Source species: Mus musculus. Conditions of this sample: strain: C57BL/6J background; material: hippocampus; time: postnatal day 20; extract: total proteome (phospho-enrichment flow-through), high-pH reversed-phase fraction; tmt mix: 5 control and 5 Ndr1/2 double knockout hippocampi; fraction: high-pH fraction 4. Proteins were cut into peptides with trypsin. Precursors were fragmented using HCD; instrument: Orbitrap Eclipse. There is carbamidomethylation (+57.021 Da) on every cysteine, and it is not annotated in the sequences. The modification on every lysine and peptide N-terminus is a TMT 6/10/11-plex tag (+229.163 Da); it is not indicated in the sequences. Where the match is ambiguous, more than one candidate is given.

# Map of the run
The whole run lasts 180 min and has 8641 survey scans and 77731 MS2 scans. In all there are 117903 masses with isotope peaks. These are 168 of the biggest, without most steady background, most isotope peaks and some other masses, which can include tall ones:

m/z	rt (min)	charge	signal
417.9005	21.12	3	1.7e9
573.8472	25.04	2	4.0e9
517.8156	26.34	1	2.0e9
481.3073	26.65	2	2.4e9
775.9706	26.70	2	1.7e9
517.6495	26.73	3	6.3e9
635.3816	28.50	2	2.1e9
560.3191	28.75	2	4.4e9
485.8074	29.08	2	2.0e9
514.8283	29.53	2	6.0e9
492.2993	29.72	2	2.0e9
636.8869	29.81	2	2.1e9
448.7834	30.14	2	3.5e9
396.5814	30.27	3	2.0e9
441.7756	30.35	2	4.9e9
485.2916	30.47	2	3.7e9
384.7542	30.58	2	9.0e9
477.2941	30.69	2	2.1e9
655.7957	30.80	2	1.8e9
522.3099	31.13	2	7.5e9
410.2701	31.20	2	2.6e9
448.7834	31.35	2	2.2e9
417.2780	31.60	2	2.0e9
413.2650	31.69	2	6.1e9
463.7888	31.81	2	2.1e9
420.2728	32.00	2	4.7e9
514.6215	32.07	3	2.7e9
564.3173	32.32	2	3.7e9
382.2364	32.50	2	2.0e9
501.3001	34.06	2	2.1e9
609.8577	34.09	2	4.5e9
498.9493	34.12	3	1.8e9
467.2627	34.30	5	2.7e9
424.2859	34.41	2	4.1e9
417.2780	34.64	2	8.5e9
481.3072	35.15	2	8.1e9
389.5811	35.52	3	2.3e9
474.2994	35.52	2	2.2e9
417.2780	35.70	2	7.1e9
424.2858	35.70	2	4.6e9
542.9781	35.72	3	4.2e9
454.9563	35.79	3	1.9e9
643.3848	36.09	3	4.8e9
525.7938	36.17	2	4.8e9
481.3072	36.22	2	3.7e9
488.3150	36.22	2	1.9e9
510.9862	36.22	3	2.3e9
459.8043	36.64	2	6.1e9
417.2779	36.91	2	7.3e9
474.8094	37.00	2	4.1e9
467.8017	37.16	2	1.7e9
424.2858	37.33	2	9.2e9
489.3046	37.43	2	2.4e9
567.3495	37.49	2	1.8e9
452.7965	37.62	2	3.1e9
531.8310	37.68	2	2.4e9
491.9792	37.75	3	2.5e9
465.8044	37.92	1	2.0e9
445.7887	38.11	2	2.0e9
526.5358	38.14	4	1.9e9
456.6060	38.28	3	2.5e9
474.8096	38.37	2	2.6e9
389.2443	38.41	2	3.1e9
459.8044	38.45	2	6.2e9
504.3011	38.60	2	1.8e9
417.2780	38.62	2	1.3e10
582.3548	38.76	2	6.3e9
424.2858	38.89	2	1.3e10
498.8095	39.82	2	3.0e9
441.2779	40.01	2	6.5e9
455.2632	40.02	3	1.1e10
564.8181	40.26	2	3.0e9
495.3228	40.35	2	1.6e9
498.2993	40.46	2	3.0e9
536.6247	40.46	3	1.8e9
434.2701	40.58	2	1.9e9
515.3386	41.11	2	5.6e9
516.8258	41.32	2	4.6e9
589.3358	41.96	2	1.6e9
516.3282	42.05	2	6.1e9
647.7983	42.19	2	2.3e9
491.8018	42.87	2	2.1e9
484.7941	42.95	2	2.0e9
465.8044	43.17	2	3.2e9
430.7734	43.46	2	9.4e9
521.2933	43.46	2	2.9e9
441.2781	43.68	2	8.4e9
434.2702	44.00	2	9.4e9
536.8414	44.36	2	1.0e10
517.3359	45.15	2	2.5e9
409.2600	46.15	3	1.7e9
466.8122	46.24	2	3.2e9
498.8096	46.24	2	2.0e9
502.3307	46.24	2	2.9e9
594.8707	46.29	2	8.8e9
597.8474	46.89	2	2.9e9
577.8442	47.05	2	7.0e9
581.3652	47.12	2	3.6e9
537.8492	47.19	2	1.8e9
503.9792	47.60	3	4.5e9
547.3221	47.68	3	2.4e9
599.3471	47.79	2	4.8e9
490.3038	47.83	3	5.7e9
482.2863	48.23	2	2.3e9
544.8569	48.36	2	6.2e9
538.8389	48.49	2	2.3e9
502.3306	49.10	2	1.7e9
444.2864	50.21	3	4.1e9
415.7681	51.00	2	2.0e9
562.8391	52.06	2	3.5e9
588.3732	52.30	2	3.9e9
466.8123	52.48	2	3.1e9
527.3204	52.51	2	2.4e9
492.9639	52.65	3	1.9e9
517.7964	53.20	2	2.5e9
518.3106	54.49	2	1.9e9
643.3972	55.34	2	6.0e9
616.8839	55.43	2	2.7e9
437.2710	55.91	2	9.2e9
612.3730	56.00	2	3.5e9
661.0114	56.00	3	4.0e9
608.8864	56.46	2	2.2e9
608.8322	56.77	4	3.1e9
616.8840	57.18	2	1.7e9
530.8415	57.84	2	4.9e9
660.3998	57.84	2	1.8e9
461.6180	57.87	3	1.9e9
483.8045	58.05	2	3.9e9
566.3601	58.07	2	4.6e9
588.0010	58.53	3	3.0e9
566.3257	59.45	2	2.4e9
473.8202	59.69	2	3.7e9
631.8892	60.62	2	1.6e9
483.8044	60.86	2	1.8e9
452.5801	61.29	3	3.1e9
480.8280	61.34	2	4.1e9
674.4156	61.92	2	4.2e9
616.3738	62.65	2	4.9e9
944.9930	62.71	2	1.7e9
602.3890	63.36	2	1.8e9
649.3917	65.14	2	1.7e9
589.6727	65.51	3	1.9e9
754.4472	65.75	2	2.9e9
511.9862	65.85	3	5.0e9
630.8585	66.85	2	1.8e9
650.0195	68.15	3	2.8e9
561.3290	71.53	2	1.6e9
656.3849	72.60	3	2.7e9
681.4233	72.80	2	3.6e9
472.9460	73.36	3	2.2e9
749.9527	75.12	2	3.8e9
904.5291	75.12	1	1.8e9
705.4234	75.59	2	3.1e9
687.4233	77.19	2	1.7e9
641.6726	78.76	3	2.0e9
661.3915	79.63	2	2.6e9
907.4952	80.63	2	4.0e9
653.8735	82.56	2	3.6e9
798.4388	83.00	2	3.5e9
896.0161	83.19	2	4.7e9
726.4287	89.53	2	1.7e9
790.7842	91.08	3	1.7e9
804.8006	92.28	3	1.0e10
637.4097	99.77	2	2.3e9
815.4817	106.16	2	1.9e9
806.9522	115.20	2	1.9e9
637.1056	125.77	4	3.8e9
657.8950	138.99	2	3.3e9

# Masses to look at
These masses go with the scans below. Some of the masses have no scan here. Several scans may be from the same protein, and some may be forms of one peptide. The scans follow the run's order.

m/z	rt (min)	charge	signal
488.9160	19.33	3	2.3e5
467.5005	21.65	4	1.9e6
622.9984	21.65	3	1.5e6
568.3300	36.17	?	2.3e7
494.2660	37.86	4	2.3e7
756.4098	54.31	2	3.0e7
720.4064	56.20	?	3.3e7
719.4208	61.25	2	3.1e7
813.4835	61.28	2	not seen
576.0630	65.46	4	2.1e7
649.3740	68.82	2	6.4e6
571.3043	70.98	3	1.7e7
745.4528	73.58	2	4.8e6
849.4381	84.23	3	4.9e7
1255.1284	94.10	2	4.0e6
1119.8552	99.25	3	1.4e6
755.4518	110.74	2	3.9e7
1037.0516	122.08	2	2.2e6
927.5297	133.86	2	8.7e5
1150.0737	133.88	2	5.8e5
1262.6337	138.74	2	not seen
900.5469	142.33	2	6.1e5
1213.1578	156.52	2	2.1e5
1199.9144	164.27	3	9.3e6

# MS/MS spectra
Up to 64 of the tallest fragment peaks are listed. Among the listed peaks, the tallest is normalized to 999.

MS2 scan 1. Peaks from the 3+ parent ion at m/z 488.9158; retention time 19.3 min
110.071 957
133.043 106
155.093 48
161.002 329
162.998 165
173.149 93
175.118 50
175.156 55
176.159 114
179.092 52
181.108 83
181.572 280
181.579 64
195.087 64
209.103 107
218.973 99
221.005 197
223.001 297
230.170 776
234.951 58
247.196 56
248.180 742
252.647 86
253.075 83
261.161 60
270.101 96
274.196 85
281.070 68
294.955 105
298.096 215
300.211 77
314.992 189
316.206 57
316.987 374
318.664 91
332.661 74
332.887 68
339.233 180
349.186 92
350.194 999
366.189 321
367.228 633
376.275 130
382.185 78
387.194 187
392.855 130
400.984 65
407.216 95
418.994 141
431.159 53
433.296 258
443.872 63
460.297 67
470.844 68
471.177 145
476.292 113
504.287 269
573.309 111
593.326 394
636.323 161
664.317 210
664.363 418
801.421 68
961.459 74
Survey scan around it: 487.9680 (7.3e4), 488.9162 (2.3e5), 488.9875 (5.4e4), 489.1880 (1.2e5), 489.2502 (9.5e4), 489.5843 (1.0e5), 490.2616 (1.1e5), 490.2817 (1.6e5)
Peak assignments: 376.275 -> y_1 +K | 433.296 -> y_2 +G | 593.326 -> y_3 +C | 664.363 -> y_4 +A | 801.421 -> y_5 +H | 961.459 -> y_6 +C | 367.228 -> b_1 +H | 504.287 -> b_2 +H | 252.647 -> b_2++ | 664.317 -> b_3 +C | 332.661 -> b_3++ | 339.233 -> a_1 | 476.292 -> a_2 | 636.323 -> a_3 | 110.071 -> immonium H | 133.043 -> immonium C(cam) | 230.170 -> intact tag
Peptide: HHCHACGK
Reliability: 99%
From: FYVE, RhoGEF and PH domain-containing protein 5 (Fgd5, Q80UZ0)

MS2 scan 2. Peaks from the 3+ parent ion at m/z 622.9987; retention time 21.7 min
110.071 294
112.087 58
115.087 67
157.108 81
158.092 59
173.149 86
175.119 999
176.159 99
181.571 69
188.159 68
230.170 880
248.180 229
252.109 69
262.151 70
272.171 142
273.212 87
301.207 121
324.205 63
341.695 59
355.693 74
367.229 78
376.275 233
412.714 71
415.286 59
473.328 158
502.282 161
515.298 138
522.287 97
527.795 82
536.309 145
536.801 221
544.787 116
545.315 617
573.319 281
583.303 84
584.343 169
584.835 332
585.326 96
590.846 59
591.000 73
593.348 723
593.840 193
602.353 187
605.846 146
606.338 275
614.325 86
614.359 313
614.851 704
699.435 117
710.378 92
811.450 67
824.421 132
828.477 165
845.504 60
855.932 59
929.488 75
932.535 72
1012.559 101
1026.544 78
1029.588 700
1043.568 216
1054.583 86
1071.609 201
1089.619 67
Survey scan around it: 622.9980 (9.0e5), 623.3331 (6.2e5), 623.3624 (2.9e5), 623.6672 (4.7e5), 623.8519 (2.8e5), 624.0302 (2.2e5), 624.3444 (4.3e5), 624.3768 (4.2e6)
Peak assignments: 376.275 -> y_1 +K | 324.205 -> y_3++ +RD | 1043.568 -> y_7 | 522.287 -> y_7++ | 301.207 -> b_1 +A | 502.282 -> b_3 +SN | 573.319 -> b_4 +A | 710.378 -> b_5 +H | 355.693 -> b_5++ | 824.421 -> b_6 +N | 412.714 -> b_6++ | 929.488 -> y_6-NH3 | 1026.544 -> y_7-NH3 | 273.212 -> a_1 | 110.071 -> immonium H | 112.087 -> immonium R-NH3 | 230.170 -> intact tag
Peptide: ASNAHNPPSDRDK
Reliability: 99%
From: Monocarboxylate transporter 2 (Slc16a7, O70451)

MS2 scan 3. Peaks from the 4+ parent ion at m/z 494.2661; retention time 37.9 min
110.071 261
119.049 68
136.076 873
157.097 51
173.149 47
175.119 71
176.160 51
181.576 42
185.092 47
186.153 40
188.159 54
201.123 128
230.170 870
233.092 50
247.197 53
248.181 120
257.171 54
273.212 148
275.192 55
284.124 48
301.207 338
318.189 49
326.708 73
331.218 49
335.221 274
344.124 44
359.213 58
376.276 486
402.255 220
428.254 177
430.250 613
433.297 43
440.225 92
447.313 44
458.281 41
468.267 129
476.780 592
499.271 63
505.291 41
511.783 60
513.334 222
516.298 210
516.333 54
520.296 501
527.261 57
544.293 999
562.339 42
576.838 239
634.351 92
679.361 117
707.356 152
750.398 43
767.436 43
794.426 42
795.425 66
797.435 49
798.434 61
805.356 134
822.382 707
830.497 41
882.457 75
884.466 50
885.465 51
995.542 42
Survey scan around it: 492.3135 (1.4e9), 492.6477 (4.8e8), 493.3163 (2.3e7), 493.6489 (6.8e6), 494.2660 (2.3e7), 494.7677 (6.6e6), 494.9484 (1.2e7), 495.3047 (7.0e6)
Peak assignments: 376.276 -> y_1 +K | 513.334 -> y_2 +H | 257.171 -> y_2++ | 335.221 -> y_3++ +R | 428.254 -> y_5++ +AD | 476.780 -> y_6++ +P | 318.189 -> y_6+++ | 520.296 -> y_7++ +S | 576.838 -> y_8++ +I | 634.351 -> y_9++ +D | 301.207 -> b_1 +A | 430.250 -> b_2 +E | 544.293 -> b_3 +N | 707.356 -> b_4 +Y | 822.382 -> b_5 +D | 326.708 -> y_3-NH3++ | 767.436 -> y_4-NH3 | 468.267 -> y_6-NH3++ | 511.783 -> y_7-NH3++ | 527.261 -> b_3-NH3 | 805.356 -> b_5-NH3 | 273.212 -> a_1 | 402.255 -> a_2 | 516.298 -> a_3 | 679.361 -> a_4 | 157.097 -> internal-SP-CO | 185.092 -> internal-SP | 201.123 -> internal-IS | 284.124 -> internal-PAD | 440.225 -> internal-PADR | 110.071 -> immonium H | 136.076 -> immonium Y | 230.170 -> intact tag
Peptide: AENYDISPADRHK
Reliability: 99%
From: Ubiquitin-like modifier-activating enzyme 1 (Uba1, Q02053)

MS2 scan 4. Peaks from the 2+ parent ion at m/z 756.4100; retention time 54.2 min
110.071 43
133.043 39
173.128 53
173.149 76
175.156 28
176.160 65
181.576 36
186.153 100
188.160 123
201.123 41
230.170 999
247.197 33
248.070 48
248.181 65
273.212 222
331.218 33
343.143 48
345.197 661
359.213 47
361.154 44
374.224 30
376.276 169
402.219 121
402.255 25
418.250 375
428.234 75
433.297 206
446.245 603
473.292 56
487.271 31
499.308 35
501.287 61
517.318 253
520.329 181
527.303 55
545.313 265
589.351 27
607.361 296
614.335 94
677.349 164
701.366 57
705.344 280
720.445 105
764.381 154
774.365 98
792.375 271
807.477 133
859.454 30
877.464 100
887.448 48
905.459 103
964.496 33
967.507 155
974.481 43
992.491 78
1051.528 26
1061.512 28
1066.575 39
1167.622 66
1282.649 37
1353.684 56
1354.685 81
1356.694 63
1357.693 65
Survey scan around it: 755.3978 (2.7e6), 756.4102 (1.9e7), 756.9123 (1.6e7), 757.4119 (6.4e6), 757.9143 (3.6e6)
Peak assignments: 376.276 -> y_1 +K | 433.297 -> y_2 +G | 520.329 -> y_3 +S | 607.361 -> y_4 +S | 720.445 -> y_5 +L | 807.477 -> y_6 +S | 967.507 -> y_7 +C | 1066.575 -> y_8 +V | 1167.622 -> y_9 +T | 345.197 -> b_1 +D | 446.245 -> b_2 +T | 545.313 -> b_3 +V | 705.344 -> b_4 +C | 792.375 -> b_5 +S | 905.459 -> b_6 +L | 992.491 -> b_7 +S | 589.351 -> y_4-H2O | 428.234 -> b_2-H2O | 527.303 -> b_3-H2O | 774.365 -> b_5-H2O | 887.448 -> b_6-H2O | 974.481 -> b_7-H2O | 1061.512 -> b_8-H2O | 418.250 -> a_2 | 517.318 -> a_3 | 677.349 -> a_4 | 764.381 -> a_5 | 877.464 -> a_6 | 964.496 -> a_7 | 173.128 -> internal-TV-CO | 201.123 -> internal-TV | 248.070 -> internal-CS | 343.143 -> internal-TVC-H2O | 361.154 -> internal-TVC | 133.043 -> immonium C(cam) | 230.170 -> intact tag
Peptide: DTVCSLSSGK
Reliability: 99%
From: Phospholipase A-2-activating protein (Plaa, P27612)

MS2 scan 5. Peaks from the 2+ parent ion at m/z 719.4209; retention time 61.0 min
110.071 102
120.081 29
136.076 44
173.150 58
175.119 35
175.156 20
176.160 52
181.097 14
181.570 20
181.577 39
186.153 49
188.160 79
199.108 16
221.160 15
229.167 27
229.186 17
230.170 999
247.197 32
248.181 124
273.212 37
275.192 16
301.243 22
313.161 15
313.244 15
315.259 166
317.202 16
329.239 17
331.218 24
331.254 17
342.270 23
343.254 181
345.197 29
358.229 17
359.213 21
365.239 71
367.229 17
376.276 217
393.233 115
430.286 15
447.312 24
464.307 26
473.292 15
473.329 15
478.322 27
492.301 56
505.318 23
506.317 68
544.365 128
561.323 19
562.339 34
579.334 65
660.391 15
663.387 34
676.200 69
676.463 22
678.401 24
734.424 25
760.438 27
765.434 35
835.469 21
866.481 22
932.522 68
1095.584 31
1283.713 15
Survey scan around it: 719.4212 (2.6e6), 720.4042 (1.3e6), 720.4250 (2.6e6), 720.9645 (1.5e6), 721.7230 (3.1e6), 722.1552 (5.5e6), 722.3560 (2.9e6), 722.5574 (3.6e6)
Peak assignments: 376.276 -> y_1 +K | 447.312 -> y_2 +A | 544.365 -> y_3 +P | 760.438 -> y_5 +SE | 393.233 -> b_1 +Y | 492.301 -> b_2 +V | 579.334 -> b_3 +S | 678.401 -> b_4 +V | 765.434 -> b_5 +S | 430.286 -> y_2-NH3 | 561.323 -> b_3-H2O | 660.391 -> b_4-H2O | 365.239 -> a_1 | 464.307 -> a_2 | 136.076 -> immonium Y | 230.170 -> intact tag
Peptide: YVSVSEPAK
Reliability: 95%
From: Phospholipase A-2-activating protein (Plaa, P27612)

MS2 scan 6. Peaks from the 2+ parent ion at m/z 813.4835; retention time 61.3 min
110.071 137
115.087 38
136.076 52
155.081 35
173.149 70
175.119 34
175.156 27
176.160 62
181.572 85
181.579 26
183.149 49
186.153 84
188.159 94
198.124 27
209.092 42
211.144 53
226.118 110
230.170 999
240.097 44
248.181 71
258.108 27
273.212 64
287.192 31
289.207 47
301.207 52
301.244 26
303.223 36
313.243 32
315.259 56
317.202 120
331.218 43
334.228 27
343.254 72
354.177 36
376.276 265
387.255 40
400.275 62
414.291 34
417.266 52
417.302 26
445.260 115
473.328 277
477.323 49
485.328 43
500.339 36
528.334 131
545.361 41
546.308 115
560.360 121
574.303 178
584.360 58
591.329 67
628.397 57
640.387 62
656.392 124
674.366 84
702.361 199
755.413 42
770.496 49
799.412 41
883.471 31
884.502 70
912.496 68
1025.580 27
Peak assignments: 376.276 -> y_1 +K | 473.328 -> y_2 +P | 317.202 -> b_1 +S | 445.260 -> b_2 +Q | 574.303 -> b_3 +E | 702.361 -> b_4 +Q | 799.412 -> b_5 +P | 912.496 -> b_6 +L | 1025.580 -> b_7 +L | 584.360 -> y_3-NH3 | 289.207 -> a_1 | 417.266 -> a_2 | 546.308 -> a_3 | 674.366 -> a_4 | 884.502 -> a_6 | 230.170 -> intact tag
Peptide: SQEQPLLQPK
Reliability: 99%
From: RING finger protein unkempt homolog (Unk, Q8BL48)

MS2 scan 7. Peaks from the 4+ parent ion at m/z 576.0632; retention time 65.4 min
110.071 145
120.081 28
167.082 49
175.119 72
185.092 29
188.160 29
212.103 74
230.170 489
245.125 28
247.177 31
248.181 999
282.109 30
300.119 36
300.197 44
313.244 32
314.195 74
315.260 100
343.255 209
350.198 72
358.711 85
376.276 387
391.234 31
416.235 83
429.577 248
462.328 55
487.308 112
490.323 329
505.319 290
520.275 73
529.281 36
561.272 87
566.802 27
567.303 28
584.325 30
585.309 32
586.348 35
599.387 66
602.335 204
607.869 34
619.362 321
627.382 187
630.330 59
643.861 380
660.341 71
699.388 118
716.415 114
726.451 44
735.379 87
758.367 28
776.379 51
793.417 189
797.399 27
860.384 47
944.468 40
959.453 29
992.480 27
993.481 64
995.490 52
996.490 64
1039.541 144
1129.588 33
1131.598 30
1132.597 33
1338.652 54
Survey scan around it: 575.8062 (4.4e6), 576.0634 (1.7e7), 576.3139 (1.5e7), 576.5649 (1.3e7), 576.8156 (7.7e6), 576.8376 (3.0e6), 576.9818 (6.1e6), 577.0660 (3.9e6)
Peak assignments: -
Peptide: unassigned

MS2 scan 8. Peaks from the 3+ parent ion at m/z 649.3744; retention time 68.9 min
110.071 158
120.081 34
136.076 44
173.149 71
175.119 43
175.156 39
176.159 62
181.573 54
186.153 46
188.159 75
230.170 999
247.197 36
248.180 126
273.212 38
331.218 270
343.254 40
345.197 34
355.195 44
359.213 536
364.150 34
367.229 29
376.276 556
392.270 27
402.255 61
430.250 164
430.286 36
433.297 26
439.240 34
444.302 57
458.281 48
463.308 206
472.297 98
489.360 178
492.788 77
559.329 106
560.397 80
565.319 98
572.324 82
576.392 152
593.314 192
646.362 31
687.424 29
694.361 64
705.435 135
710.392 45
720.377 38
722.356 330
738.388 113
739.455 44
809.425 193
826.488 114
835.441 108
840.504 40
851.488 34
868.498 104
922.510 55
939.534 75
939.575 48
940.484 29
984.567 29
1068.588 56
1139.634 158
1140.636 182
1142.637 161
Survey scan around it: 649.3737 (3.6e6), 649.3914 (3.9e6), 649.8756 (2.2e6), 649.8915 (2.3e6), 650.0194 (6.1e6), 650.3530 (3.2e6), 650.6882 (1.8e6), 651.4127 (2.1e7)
Peak assignments: 376.276 -> y_1 +K | 489.360 -> y_2 +I | 343.254 -> b_1 +L | 984.567 -> b_6 | 492.788 -> b_6++ | 720.377 -> b_11-NH3++ | 230.170 -> intact tag
Peptide: LRQELDEANGTIK as its M+1 isotope
Reliability: 40%
From: RING finger protein unkempt homolog (Unk, Q8BL48), if the peptide is right

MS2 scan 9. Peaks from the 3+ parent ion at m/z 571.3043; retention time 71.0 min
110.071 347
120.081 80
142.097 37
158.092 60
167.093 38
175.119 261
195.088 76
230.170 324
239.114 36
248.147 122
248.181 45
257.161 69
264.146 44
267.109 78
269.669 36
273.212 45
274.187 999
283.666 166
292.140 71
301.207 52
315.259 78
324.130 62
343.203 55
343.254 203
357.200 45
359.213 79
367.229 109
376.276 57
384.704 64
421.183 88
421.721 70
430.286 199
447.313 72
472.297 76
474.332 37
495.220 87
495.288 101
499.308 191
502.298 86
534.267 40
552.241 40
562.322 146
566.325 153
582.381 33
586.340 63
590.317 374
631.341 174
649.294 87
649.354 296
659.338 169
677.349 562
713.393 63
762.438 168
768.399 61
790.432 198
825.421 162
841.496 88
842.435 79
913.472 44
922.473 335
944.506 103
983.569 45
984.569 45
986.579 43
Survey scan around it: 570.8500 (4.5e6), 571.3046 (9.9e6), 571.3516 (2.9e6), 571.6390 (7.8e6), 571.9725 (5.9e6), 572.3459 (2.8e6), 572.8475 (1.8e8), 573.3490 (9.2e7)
Peak assignments: 175.119 -> y_1 +R | 274.187 -> y_2 +V | 502.298 -> y_4 +LD | 631.341 -> y_5 +E | 768.399 -> y_6 +H | 384.704 -> y_6++ | 825.421 -> y_7 +G | 922.473 -> y_8 +P | 343.254 -> b_1 +L | 430.286 -> b_2 +S | 590.317 -> b_3 +C | 677.349 -> b_4 +S | 790.432 -> b_5 +L | 944.506 -> b_7 +PG | 158.092 -> y_1-NH3 | 257.161 -> y_2-NH3 | 659.338 -> b_4-H2O | 315.259 -> a_1 | 562.322 -> a_3 | 649.354 -> a_4 | 762.438 -> a_5 | 167.093 -> internal-GH-CO | 195.088 -> internal-GH | 239.114 -> internal-HE-CO | 267.109 -> internal-HE | 292.140 -> internal-PGH | 324.130 -> internal-GHE | 421.183 -> internal-PGHE | 495.220 -> internal-HELD | 534.267 -> internal-PGHEL | 649.294 -> internal-PGHELD | 110.071 -> immonium H | 230.170 -> intact tag
Peptide: LSCSLPGHELDVR
Reliability: 99%
From: Phospholipase A-2-activating protein (Plaa, P27612)

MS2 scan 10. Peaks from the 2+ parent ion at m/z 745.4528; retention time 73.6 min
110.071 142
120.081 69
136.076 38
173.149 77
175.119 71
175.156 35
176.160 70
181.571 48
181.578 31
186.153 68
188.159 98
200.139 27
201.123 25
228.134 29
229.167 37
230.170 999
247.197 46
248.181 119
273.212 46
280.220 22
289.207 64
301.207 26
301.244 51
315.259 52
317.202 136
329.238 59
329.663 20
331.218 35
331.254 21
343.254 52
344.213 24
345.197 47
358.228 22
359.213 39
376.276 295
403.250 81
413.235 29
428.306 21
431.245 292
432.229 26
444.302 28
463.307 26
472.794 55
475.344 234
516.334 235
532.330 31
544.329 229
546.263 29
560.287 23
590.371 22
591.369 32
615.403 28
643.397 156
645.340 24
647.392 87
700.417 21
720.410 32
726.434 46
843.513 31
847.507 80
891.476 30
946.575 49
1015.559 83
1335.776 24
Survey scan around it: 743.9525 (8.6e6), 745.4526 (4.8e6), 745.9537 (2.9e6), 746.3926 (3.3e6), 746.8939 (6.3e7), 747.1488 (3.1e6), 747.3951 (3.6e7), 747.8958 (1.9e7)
Peak assignments: 376.276 -> y_1 +K | 475.344 -> y_2 +V | 590.371 -> y_3 +D | 647.392 -> y_4 +G | 847.507 -> y_6 +TV | 946.575 -> y_7 +V | 317.202 -> b_1 +S | 431.245 -> b_2 +N | 544.329 -> b_3 +I | 643.397 -> b_4 +V | 843.513 -> b_6 +TV | 1015.559 -> b_8 +GD | 413.235 -> b_2-H2O | 726.434 -> b_5-H2O | 289.207 -> a_1 | 403.250 -> a_2 | 516.334 -> a_3 | 615.403 -> a_4 | 200.139 -> internal-NI-CO | 201.123 -> internal-VT | 228.134 -> internal-NI | 230.170 -> intact tag
Peptide: SNIVTVGDVK
Reliability: 99%
From: Utrophin (Utrn, E9Q6R7)

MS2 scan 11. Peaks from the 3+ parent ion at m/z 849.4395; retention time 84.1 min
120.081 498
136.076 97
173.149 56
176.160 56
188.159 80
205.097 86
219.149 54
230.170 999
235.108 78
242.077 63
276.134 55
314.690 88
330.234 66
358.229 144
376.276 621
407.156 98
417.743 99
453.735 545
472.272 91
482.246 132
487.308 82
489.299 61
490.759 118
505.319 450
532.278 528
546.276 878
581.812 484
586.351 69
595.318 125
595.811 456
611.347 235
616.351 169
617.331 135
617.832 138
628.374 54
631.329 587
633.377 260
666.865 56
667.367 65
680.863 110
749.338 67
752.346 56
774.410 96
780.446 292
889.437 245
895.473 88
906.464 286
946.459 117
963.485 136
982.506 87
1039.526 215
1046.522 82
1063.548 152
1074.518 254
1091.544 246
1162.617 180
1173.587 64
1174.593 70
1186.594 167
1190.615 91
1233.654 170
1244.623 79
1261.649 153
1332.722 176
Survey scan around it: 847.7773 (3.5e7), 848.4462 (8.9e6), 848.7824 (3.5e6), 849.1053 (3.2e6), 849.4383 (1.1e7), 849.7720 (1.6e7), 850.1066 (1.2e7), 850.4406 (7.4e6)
Peak assignments: 376.276 -> y_1 +K | 505.319 -> y_2 +E | 633.377 -> y_3 +Q | 780.446 -> y_4 +F | 895.473 -> y_5 +D | 982.506 -> y_6 +S | 1039.526 -> y_7 +G | 1186.594 -> y_8 +F | 358.229 -> b_1 +Q | 472.272 -> b_2 +N | 628.374 -> b_3 +R | 314.690 -> b_3++ | 906.464 -> b_5 +YD | 453.735 -> b_5++ | 963.485 -> b_6 +G | 482.246 -> b_6++ | 1091.544 -> b_7 +Q | 546.276 -> b_7++ | 1190.615 -> b_8 +V | 595.811 -> b_8++ | 1261.649 -> b_9 +A | 631.329 -> b_9++ | 680.863 -> b_10++ +V | 487.308 -> y_2-H2O | 616.351 -> y_3-NH3 | 611.347 -> b_3-NH3 | 774.410 -> b_4-NH3 | 889.437 -> b_5-NH3 | 946.459 -> b_6-NH3 | 1074.518 -> b_7-NH3 | 1173.587 -> b_8-NH3 | 1244.623 -> b_9-NH3 | 330.234 -> a_1 | 1063.548 -> a_7 | 1162.617 -> a_8 | 1233.654 -> a_9 | 205.097 -> internal-FG | 276.134 -> internal-FQ | 407.156 -> internal-FGSD | 120.081 -> immonium F | 136.076 -> immonium Y | 230.170 -> intact tag | 1174.593 -> b_8-NH3 isotope
Peptide: QNRYDGQVAVFGSDFQEK
Reliability: 99%
From: Ubiquitin-like modifier-activating enzyme 1 (Uba1, Q02053)

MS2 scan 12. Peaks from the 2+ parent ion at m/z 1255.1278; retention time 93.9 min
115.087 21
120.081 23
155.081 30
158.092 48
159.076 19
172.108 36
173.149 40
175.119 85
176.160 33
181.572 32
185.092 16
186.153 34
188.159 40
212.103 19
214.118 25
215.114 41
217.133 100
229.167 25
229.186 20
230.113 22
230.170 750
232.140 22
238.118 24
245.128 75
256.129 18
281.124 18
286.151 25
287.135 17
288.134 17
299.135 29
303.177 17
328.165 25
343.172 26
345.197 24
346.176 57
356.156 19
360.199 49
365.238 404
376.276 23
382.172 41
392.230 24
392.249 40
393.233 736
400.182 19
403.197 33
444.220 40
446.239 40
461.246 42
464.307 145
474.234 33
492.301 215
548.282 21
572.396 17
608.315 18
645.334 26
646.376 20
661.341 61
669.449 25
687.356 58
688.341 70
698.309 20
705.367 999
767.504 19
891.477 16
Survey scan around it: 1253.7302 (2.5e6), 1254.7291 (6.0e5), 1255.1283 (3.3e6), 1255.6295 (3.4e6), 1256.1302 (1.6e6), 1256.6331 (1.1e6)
Peak assignments: 175.119 -> y_1 +R | 232.140 -> y_2 +G | 303.177 -> y_3 +A | 360.199 -> y_4 +G | 461.246 -> y_5 +T | 608.315 -> y_6 +F | 705.367 -> y_7 +P | 393.233 -> b_1 +Y | 492.301 -> b_2 +V | 646.376 -> b_4 +PG | 891.477 -> b_7 +TSG | 158.092 -> y_1-NH3 | 215.114 -> y_2-NH3 | 286.151 -> y_3-NH3 | 343.172 -> y_4-NH3 | 444.220 -> y_5-NH3 | 687.356 -> y_7-H2O | 688.341 -> y_7-NH3 | 365.238 -> a_1 | 464.307 -> a_2 | 155.081 -> internal-PG | 159.076 -> internal-GT | 185.092 -> internal-PS | 212.103 -> internal-QT-H2O | 217.133 -> internal-PF-CO | 230.113 -> internal-QT | 238.118 -> internal-PGT-H2O | 245.128 -> internal-PF | 256.129 -> internal-PGT | 281.124 -> internal-PSN-H2O | 287.135 -> internal-TGAG | 299.135 -> internal-PSN | 328.165 -> internal-PFT-H2O | 346.176 -> internal-PFT | 356.156 -> internal-GPSN | 400.182 -> internal-PSNT | 403.197 -> internal-PFTG | 474.234 -> internal-PFTGA | 120.081 -> immonium F | 230.170 -> intact tag
Peptide: YVPGTSGPSNTVQTADPFTGAGR
Reliability: 99%
From: Phospholipase A-2-activating protein (Plaa, P27612)

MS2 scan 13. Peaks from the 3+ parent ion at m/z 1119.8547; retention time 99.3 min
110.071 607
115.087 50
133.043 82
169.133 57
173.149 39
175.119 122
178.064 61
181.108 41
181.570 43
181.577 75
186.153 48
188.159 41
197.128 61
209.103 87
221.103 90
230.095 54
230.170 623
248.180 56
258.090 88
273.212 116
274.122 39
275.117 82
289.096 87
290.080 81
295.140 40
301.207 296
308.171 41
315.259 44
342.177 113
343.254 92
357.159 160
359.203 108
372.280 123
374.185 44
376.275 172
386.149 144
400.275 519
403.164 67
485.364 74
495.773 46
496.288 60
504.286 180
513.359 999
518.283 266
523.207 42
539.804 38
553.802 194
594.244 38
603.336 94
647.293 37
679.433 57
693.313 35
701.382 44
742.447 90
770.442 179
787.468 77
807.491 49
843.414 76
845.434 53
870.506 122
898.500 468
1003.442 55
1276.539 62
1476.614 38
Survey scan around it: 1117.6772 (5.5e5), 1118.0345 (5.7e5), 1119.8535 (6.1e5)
Peak assignments: 175.119 -> y_1 +R | 359.203 -> y_3 +PS | 647.293 -> y_5 +CQ | 843.414 -> y_7 +PV | 1003.442 -> y_8 +C | 1276.539 -> y_11 +GSE | 1476.614 -> y_13 +AE | 301.207 -> b_1 +A | 400.275 -> b_2 +V | 513.359 -> b_3 +L | 770.442 -> b_5 +PC | 898.500 -> b_6 +Q | 518.283 -> b_7++ +H | 553.802 -> b_8++ +A | 603.336 -> b_9++ +V | 342.177 -> y_3-NH3 | 273.212 -> a_1 | 372.280 -> a_2 | 485.364 -> a_3 | 742.447 -> a_5 | 870.506 -> a_6 | 169.133 -> internal-PV-CO | 181.108 -> internal-HA-CO | 197.128 -> internal-PV | 209.103 -> internal-HA | 230.095 -> internal-PC-CO | 258.090 -> internal-PC | 274.122 -> internal-LC | 289.096 -> internal-CQ | 290.080 -> internal-CE | 308.171 -> internal-HAV | 357.159 -> internal-CPV | 386.149 -> internal-PCQ | 403.164 -> internal-LCE | 523.207 -> internal-PCQH | 594.244 -> internal-PCQHA | 693.313 -> internal-PCQHAV | 110.071 -> immonium H | 133.043 -> immonium C(cam) | 230.170 -> intact tag
Peptide: AVLPCQHAVLCELCAEGSECPVCQPSR as its M+1 isotope
Reliability: 99%
From: RING finger protein unkempt homolog (Unk, Q8BL48)

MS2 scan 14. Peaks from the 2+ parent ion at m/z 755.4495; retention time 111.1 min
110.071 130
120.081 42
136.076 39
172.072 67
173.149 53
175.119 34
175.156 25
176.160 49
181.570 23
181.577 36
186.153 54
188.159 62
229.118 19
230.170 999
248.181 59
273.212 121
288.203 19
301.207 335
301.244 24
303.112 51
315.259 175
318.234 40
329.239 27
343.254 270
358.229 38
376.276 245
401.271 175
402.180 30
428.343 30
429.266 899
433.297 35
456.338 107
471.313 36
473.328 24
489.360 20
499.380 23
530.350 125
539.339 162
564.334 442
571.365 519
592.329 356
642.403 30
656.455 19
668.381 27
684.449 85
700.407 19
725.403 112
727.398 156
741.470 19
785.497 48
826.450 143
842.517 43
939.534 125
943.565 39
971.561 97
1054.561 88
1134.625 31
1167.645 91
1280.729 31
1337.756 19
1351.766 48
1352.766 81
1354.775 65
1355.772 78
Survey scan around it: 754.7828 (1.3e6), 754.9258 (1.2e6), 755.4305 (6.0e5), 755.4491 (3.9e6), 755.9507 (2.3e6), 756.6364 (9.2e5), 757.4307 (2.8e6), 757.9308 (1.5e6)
Peak assignments: 376.276 -> y_1 +K | 539.339 -> y_2 +Y | 668.381 -> y_3 +E | 725.403 -> y_4 +G | 826.450 -> y_5 +T | 939.534 -> y_6 +I | 1054.561 -> y_7 +D | 1167.645 -> y_8 +L | 343.254 -> b_1 +L | 456.338 -> b_2 +L | 571.365 -> b_3 +D | 684.449 -> b_4 +I | 785.497 -> b_5 +T | 842.517 -> b_6 +G | 971.561 -> b_7 +E | 1134.625 -> b_8 +Y | 315.259 -> a_1 | 428.343 -> a_2 | 656.455 -> a_4 | 943.565 -> a_7 | 136.076 -> immonium Y | 230.170 -> intact tag
Peptide: LLDITGEYK
Reliability: 99%
From: Monocarboxylate transporter 2 (Slc16a7, O70451)

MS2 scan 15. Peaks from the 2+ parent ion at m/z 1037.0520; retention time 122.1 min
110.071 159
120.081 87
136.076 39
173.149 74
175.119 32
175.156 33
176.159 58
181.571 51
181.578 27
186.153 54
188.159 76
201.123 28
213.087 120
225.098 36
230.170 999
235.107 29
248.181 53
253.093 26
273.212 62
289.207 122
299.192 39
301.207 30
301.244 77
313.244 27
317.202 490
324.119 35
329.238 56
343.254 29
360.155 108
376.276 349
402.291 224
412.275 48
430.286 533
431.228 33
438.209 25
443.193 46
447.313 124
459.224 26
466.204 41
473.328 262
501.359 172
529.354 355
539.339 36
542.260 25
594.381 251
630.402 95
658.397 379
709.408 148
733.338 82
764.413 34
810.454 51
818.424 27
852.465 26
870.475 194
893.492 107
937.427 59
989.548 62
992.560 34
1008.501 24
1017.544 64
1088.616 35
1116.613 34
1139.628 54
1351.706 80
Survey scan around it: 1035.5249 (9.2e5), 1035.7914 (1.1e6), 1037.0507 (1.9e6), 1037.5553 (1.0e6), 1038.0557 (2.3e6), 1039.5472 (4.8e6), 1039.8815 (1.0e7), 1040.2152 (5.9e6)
Peak assignments: 376.276 -> y_1 +K | 447.313 -> y_2 +A | 594.381 -> y_3 +F | 709.408 -> y_4 +D | 810.454 -> y_5 +T | 317.202 -> b_1 +S | 430.286 -> b_2 +L | 529.354 -> b_3 +V | 658.397 -> b_4 +E | 870.475 -> b_6 +PD | 1017.544 -> b_7 +F | 1116.613 -> b_8 +V | 893.492 -> y_6-CH4SO | 992.560 -> y_7-CH4SO | 1139.628 -> y_8-CH4SO | 1351.706 -> y_10-CH4SO | 412.275 -> b_2-H2O | 852.465 -> b_6-H2O | 289.207 -> a_1 | 402.291 -> a_2 | 501.359 -> a_3 | 630.402 -> a_4 | 989.548 -> a_7 | 1088.616 -> a_8 | 213.087 -> internal-PD | 360.155 -> internal-PDF | 459.224 -> internal-PDFV | 120.081 -> immonium F | 230.170 -> intact tag
Peptide: SLVEPDFVM[Oxidation]TDFAK
Reliability: 99%
From: Ubiquitin-like modifier-activating enzyme 1 (Uba1, Q02053)

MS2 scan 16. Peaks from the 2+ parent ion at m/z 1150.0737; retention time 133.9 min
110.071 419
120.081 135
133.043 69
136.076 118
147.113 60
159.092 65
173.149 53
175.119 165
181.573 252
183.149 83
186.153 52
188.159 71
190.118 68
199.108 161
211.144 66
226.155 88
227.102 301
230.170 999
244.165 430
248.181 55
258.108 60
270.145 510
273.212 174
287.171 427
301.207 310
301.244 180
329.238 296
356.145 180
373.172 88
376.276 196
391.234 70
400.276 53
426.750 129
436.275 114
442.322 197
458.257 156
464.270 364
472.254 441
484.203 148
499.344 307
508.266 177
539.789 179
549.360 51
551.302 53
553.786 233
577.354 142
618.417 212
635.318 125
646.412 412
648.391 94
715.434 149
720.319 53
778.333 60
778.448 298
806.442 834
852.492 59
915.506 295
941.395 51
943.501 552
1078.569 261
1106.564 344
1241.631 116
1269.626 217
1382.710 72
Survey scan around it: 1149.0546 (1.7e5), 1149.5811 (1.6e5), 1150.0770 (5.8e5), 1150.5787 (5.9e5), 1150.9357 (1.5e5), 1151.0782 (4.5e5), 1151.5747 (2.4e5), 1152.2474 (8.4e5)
Peak assignments: -
Peptide: unknown

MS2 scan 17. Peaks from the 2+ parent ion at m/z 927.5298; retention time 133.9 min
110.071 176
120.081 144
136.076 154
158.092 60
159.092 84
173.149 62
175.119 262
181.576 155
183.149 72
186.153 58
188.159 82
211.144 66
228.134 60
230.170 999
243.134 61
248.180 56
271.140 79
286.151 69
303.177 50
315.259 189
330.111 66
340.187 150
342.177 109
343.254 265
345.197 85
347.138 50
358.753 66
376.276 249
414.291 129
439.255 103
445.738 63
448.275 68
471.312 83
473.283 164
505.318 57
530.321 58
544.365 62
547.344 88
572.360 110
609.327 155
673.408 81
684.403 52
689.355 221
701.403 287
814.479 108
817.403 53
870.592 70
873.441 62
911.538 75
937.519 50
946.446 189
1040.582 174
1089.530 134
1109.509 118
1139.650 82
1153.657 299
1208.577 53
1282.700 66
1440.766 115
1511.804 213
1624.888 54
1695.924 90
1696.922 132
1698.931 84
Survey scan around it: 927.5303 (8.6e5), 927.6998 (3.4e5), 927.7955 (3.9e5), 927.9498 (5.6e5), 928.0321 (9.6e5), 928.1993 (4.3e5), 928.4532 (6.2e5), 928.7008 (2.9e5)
Peak assignments: 175.119 -> y_1 +R | 303.177 -> y_2 +Q | 473.283 -> y_4 +AV | 814.479 -> y_7 +VLE | 1153.657 -> y_10 +PLE | 1282.700 -> y_11 +Q[Deamidated] | 1440.766 -> y_13 +GT | 1511.804 -> y_14 +A | 343.254 -> b_1 +L | 414.291 -> b_2 +A | 471.312 -> b_3 +G | 572.360 -> b_4 +T | 701.403 -> b_5 +Q[Deamidated] | 911.538 -> b_7 +PL | 1040.582 -> b_8 +E | 1139.650 -> b_9 +V | 158.092 -> y_1-NH3 | 286.151 -> y_2-NH3 | 315.259 -> a_1 | 544.365 -> a_4 | 673.408 -> a_5 | 340.187 -> internal-Q[Deamidated]PL | 439.255 -> internal-PLEV | 230.170 -> intact tag
Peptide: LAGTQ[Deamidated]PLEVLEAVQR
Reliability: 99%
From: Ubiquitin-like modifier-activating enzyme 1 (Uba1, Q02053)

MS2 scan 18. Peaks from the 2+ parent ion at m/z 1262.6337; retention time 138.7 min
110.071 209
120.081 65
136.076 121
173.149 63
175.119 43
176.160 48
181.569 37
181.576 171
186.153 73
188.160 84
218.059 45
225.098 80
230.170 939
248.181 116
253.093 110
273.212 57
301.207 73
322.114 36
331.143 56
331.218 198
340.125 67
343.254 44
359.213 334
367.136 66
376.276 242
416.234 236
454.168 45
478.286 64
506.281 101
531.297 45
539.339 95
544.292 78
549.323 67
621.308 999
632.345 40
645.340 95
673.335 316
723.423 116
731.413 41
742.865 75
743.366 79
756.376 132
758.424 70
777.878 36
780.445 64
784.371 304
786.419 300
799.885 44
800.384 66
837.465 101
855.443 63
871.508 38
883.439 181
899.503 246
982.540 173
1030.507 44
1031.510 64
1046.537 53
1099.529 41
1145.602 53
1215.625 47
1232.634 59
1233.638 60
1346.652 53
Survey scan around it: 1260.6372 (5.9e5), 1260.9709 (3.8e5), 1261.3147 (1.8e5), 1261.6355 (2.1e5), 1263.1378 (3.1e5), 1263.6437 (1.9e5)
Peak assignments: 376.276 -> y_1 +K | 539.339 -> y_2 +Y | 723.423 -> y_4 +PS | 780.445 -> y_5 +G | 837.465 -> y_6 +G | 359.213 -> b_1 +E | 506.281 -> b_2 +F | 621.308 -> b_3 +D | 784.371 -> b_4 +Y | 883.439 -> b_5 +V | 1030.507 -> b_6 +F | 1099.529 -> b_7-H2O | 331.218 -> a_1 | 478.286 -> a_2 | 756.376 -> a_4 | 855.443 -> a_5 | 120.081 -> immonium F | 136.076 -> immonium Y | 230.170 -> intact tag
Peptide: EFDYVFSIDVNEGGPSYK
Reliability: 99%
From: Phospholipase A-2-activating protein (Plaa, P27612)

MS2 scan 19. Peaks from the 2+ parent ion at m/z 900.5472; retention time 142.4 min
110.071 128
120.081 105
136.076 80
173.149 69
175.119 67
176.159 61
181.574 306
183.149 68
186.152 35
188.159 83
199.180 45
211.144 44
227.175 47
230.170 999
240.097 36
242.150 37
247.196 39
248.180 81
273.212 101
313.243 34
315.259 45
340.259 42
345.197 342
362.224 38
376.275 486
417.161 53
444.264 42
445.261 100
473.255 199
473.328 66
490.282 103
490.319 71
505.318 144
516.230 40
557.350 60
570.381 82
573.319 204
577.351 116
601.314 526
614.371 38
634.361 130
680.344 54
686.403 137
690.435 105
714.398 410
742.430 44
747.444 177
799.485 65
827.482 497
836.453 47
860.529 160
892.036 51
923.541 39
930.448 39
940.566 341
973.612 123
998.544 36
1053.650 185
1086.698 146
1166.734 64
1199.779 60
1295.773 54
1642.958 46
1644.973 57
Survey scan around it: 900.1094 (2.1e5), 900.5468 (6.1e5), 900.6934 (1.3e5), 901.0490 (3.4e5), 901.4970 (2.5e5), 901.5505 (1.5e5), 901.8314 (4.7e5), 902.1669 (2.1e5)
Peak assignments: 376.275 -> y_1 +K | 505.318 -> y_2 +E | 634.361 -> y_3 +E | 747.444 -> y_4 +L | 860.529 -> y_5 +L | 973.612 -> y_6 +L | 1086.698 -> y_7 +L | 1199.779 -> y_8 +I | 345.197 -> b_1 +D | 473.255 -> b_2 +Q | 601.314 -> b_3 +Q | 714.398 -> b_4 +I | 827.482 -> b_5 +L | 940.566 -> b_6 +L | 1053.650 -> b_7 +L | 1166.734 -> b_8 +L | 1295.773 -> b_9 +E | 923.541 -> b_6-NH3 | 445.261 -> a_2 | 573.319 -> a_3 | 686.403 -> a_4 | 799.485 -> a_5 | 892.036 -> p-NH3++ | 199.180 -> internal-IL-CO | 227.175 -> internal-IL | 242.150 -> internal-QI | 340.259 -> internal-ILL | 230.170 -> intact tag
Peptide: DQQILLLLEEK
Reliability: 99%
From: A-kinase anchor protein 13 (Akap13, E9Q394)

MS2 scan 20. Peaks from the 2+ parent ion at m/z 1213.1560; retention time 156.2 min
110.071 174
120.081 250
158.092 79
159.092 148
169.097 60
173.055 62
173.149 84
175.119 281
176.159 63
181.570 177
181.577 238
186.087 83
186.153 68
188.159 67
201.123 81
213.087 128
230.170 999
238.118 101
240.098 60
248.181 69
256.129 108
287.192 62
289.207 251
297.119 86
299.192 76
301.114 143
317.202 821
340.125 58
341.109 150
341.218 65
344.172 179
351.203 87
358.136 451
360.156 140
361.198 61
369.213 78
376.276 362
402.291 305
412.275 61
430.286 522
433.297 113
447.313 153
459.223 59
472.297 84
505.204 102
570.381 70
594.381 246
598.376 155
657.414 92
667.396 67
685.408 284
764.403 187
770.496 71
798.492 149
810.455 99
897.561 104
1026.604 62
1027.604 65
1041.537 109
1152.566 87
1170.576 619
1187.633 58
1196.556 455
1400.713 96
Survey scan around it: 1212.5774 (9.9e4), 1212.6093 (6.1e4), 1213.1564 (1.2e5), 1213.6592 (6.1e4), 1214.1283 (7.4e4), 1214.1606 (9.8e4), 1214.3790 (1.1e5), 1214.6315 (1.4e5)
Against scan 15, this peptide measures about 352.21 Da heavier. The peaks in common include that scan's b_1, b_2, y_1, y_2, y_3 and y_5.
Peak assignments: 376.276 -> y_1 +K | 447.313 -> y_2 +A | 594.381 -> y_3 +F | 810.455 -> y_5 +TD | 1187.633 -> y_8 +FVM | 317.202 -> b_1 +S | 430.286 -> b_2 +L | 598.376 -> b_4 +PA | 685.408 -> b_5 +S | 798.492 -> b_6 +L | 897.561 -> b_7 +V | 1026.604 -> b_8 +E | 412.275 -> b_2-H2O | 667.396 -> b_5-H2O | 289.207 -> a_1 | 402.291 -> a_2 | 570.381 -> a_4 | 657.414 -> a_5 | 770.496 -> a_6 | 238.118 -> internal-PAS-H2O | 256.129 -> internal-PAS | 360.156 -> internal-PDF | 369.213 -> internal-LPAS | 459.223 -> internal-PDFV | 120.081 -> immonium F | 230.170 -> intact tag | 1027.604 -> b_8 isotope
Peptide: SLPASLVEPDFVMTDFAK
Reliability: 99%
From: Ubiquitin-like modifier-activating enzyme 1 (Uba1, Q02053)

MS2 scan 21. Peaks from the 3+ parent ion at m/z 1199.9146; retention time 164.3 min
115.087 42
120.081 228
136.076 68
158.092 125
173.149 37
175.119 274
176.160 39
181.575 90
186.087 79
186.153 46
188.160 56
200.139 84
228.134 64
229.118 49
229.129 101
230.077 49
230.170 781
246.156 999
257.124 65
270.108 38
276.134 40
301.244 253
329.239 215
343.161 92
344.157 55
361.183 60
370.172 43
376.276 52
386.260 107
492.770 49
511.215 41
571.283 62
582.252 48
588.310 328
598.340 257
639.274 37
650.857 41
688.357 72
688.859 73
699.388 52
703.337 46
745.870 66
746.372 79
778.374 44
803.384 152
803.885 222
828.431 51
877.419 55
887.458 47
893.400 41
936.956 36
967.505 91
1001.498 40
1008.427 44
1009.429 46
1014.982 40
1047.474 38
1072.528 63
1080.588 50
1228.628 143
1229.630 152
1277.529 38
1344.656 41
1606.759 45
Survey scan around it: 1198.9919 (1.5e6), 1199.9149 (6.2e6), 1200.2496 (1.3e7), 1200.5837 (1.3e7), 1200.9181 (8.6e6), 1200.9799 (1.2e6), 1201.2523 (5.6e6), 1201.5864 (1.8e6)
Peak assignments: 175.119 -> y_1 +R | 246.156 -> y_2 +A | 361.183 -> y_3 +D | 588.310 -> y_5 +NI | 703.337 -> y_6 +D | 887.458 -> y_8 +AL | 1001.498 -> y_9 +N | 1072.528 -> y_10 +A | 1228.628 -> y_12 +GV | 329.239 -> b_1 +V | 386.260 -> b_2 +G | 598.340 -> b_4 +PD | 699.388 -> b_5 +T | 828.431 -> b_6 +E | 492.770 -> b_7++ +R | 688.357 -> b_10++ +IYD | 745.870 -> b_11++ +D | 803.384 -> b_12++ +D | 158.092 -> y_1-NH3 | 229.129 -> y_2-NH3 | 344.157 -> y_3-NH3 | 571.283 -> y_5-NH3 | 967.505 -> b_7-NH3 | 1080.588 -> b_8-NH3 | 301.244 -> a_1 | 186.087 -> internal-AN | 200.139 -> internal-NL-CO | 228.134 -> internal-NL | 229.118 -> internal-LD | 230.077 -> internal-DN | 257.124 -> internal-ANA | 270.108 -> internal-GPD | 276.134 -> internal-FQ | 343.161 -> internal-NLD | 120.081 -> immonium F | 136.076 -> immonium Y | 230.170 -> intact tag | 688.859 -> b_10++ isotope | 746.372 -> b_11++ isotope | 803.885 -> b_12++ isotope | 1229.630 -> y_12 isotope
Peptide: VGPDTERIYDDDFFQNLDGVANALDNIDAR
Reliability: 99%
From: Ubiquitin-like modifier-activating enzyme 1 (Uba1, Q02053)

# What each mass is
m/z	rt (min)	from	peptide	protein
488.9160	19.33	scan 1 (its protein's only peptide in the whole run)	HHCHACGK	Fgd5 (rests on one peptide)
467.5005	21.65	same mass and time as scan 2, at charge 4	ASNAHNPPSDRDK	Slc16a7
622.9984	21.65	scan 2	ASNAHNPPSDRDK	Slc16a7
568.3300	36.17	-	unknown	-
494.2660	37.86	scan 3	AENYDISPADRHK	Uba1
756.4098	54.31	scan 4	DTVCSLSSGK	Plaa
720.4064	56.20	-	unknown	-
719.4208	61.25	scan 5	YVSVSEPAK	Plaa
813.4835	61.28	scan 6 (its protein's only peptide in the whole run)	SQEQPLLQPK	Unk (rests on one peptide)
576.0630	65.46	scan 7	unknown	-
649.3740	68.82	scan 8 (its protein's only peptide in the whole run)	LRQELDEANGTIK as its M+1 isotope (only a guess)	Unk, if the peptide is right (rests on one peptide)
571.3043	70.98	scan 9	LSCSLPGHELDVR	Plaa
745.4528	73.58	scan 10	SNIVTVGDVK	Utrn
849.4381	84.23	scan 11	QNRYDGQVAVFGSDFQEK	Uba1
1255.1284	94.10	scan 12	YVPGTSGPSNTVQTADPFTGAGR	Plaa
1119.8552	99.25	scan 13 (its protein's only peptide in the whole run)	AVLPCQHAVLCELCAEGSECPVCQPSR as its M+1 isotope	Unk (rests on one peptide)
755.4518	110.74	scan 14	LLDITGEYK	Slc16a7
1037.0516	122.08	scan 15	SLVEPDFVM[Oxidation]TDFAK	Uba1
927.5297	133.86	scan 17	LAGTQ[Deamidated]PLEVLEAVQR	Uba1
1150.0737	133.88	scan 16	unknown	-
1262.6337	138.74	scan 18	EFDYVFSIDVNEGGPSYK	Plaa
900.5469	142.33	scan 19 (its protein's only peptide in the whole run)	DQQILLLLEEK	Akap13 (rests on one peptide)
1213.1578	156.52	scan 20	SLPASLVEPDFVMTDFAK	Uba1
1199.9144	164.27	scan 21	VGPDTERIYDDDFFQNLDGVANALDNIDAR	Uba1

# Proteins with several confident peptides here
- Scans 2 and 14: 2 peptides of Monocarboxylate transporter 2 (Slc16a7, O70451). These scans cover residues 395-403 and 468-480 of its 484 residues.
- Scans 3, 11, 15, 17, 20 and 21: 6 peptides of Ubiquitin-like modifier-activating enzyme 1 (Uba1, Q02053). These scans cover residues 305-322, 448-465, 552-581, 679-693 and 870-882 of its 1058 residues.
- Scans 4, 5, 9, 12 and 18: 5 peptides of Phospholipase A-2-activating protein (Plaa, P27612). These scans cover residues 10-22, 113-122, 400-417, 477-499 and 774-782 of its 794 residues.
- Scans 6 and 13: 2 peptides of RING finger protein unkempt homolog (Unk, Q8BL48). These scans cover residues 447-456 and 778-804 of its 810 residues. Scan 8 may belong here too.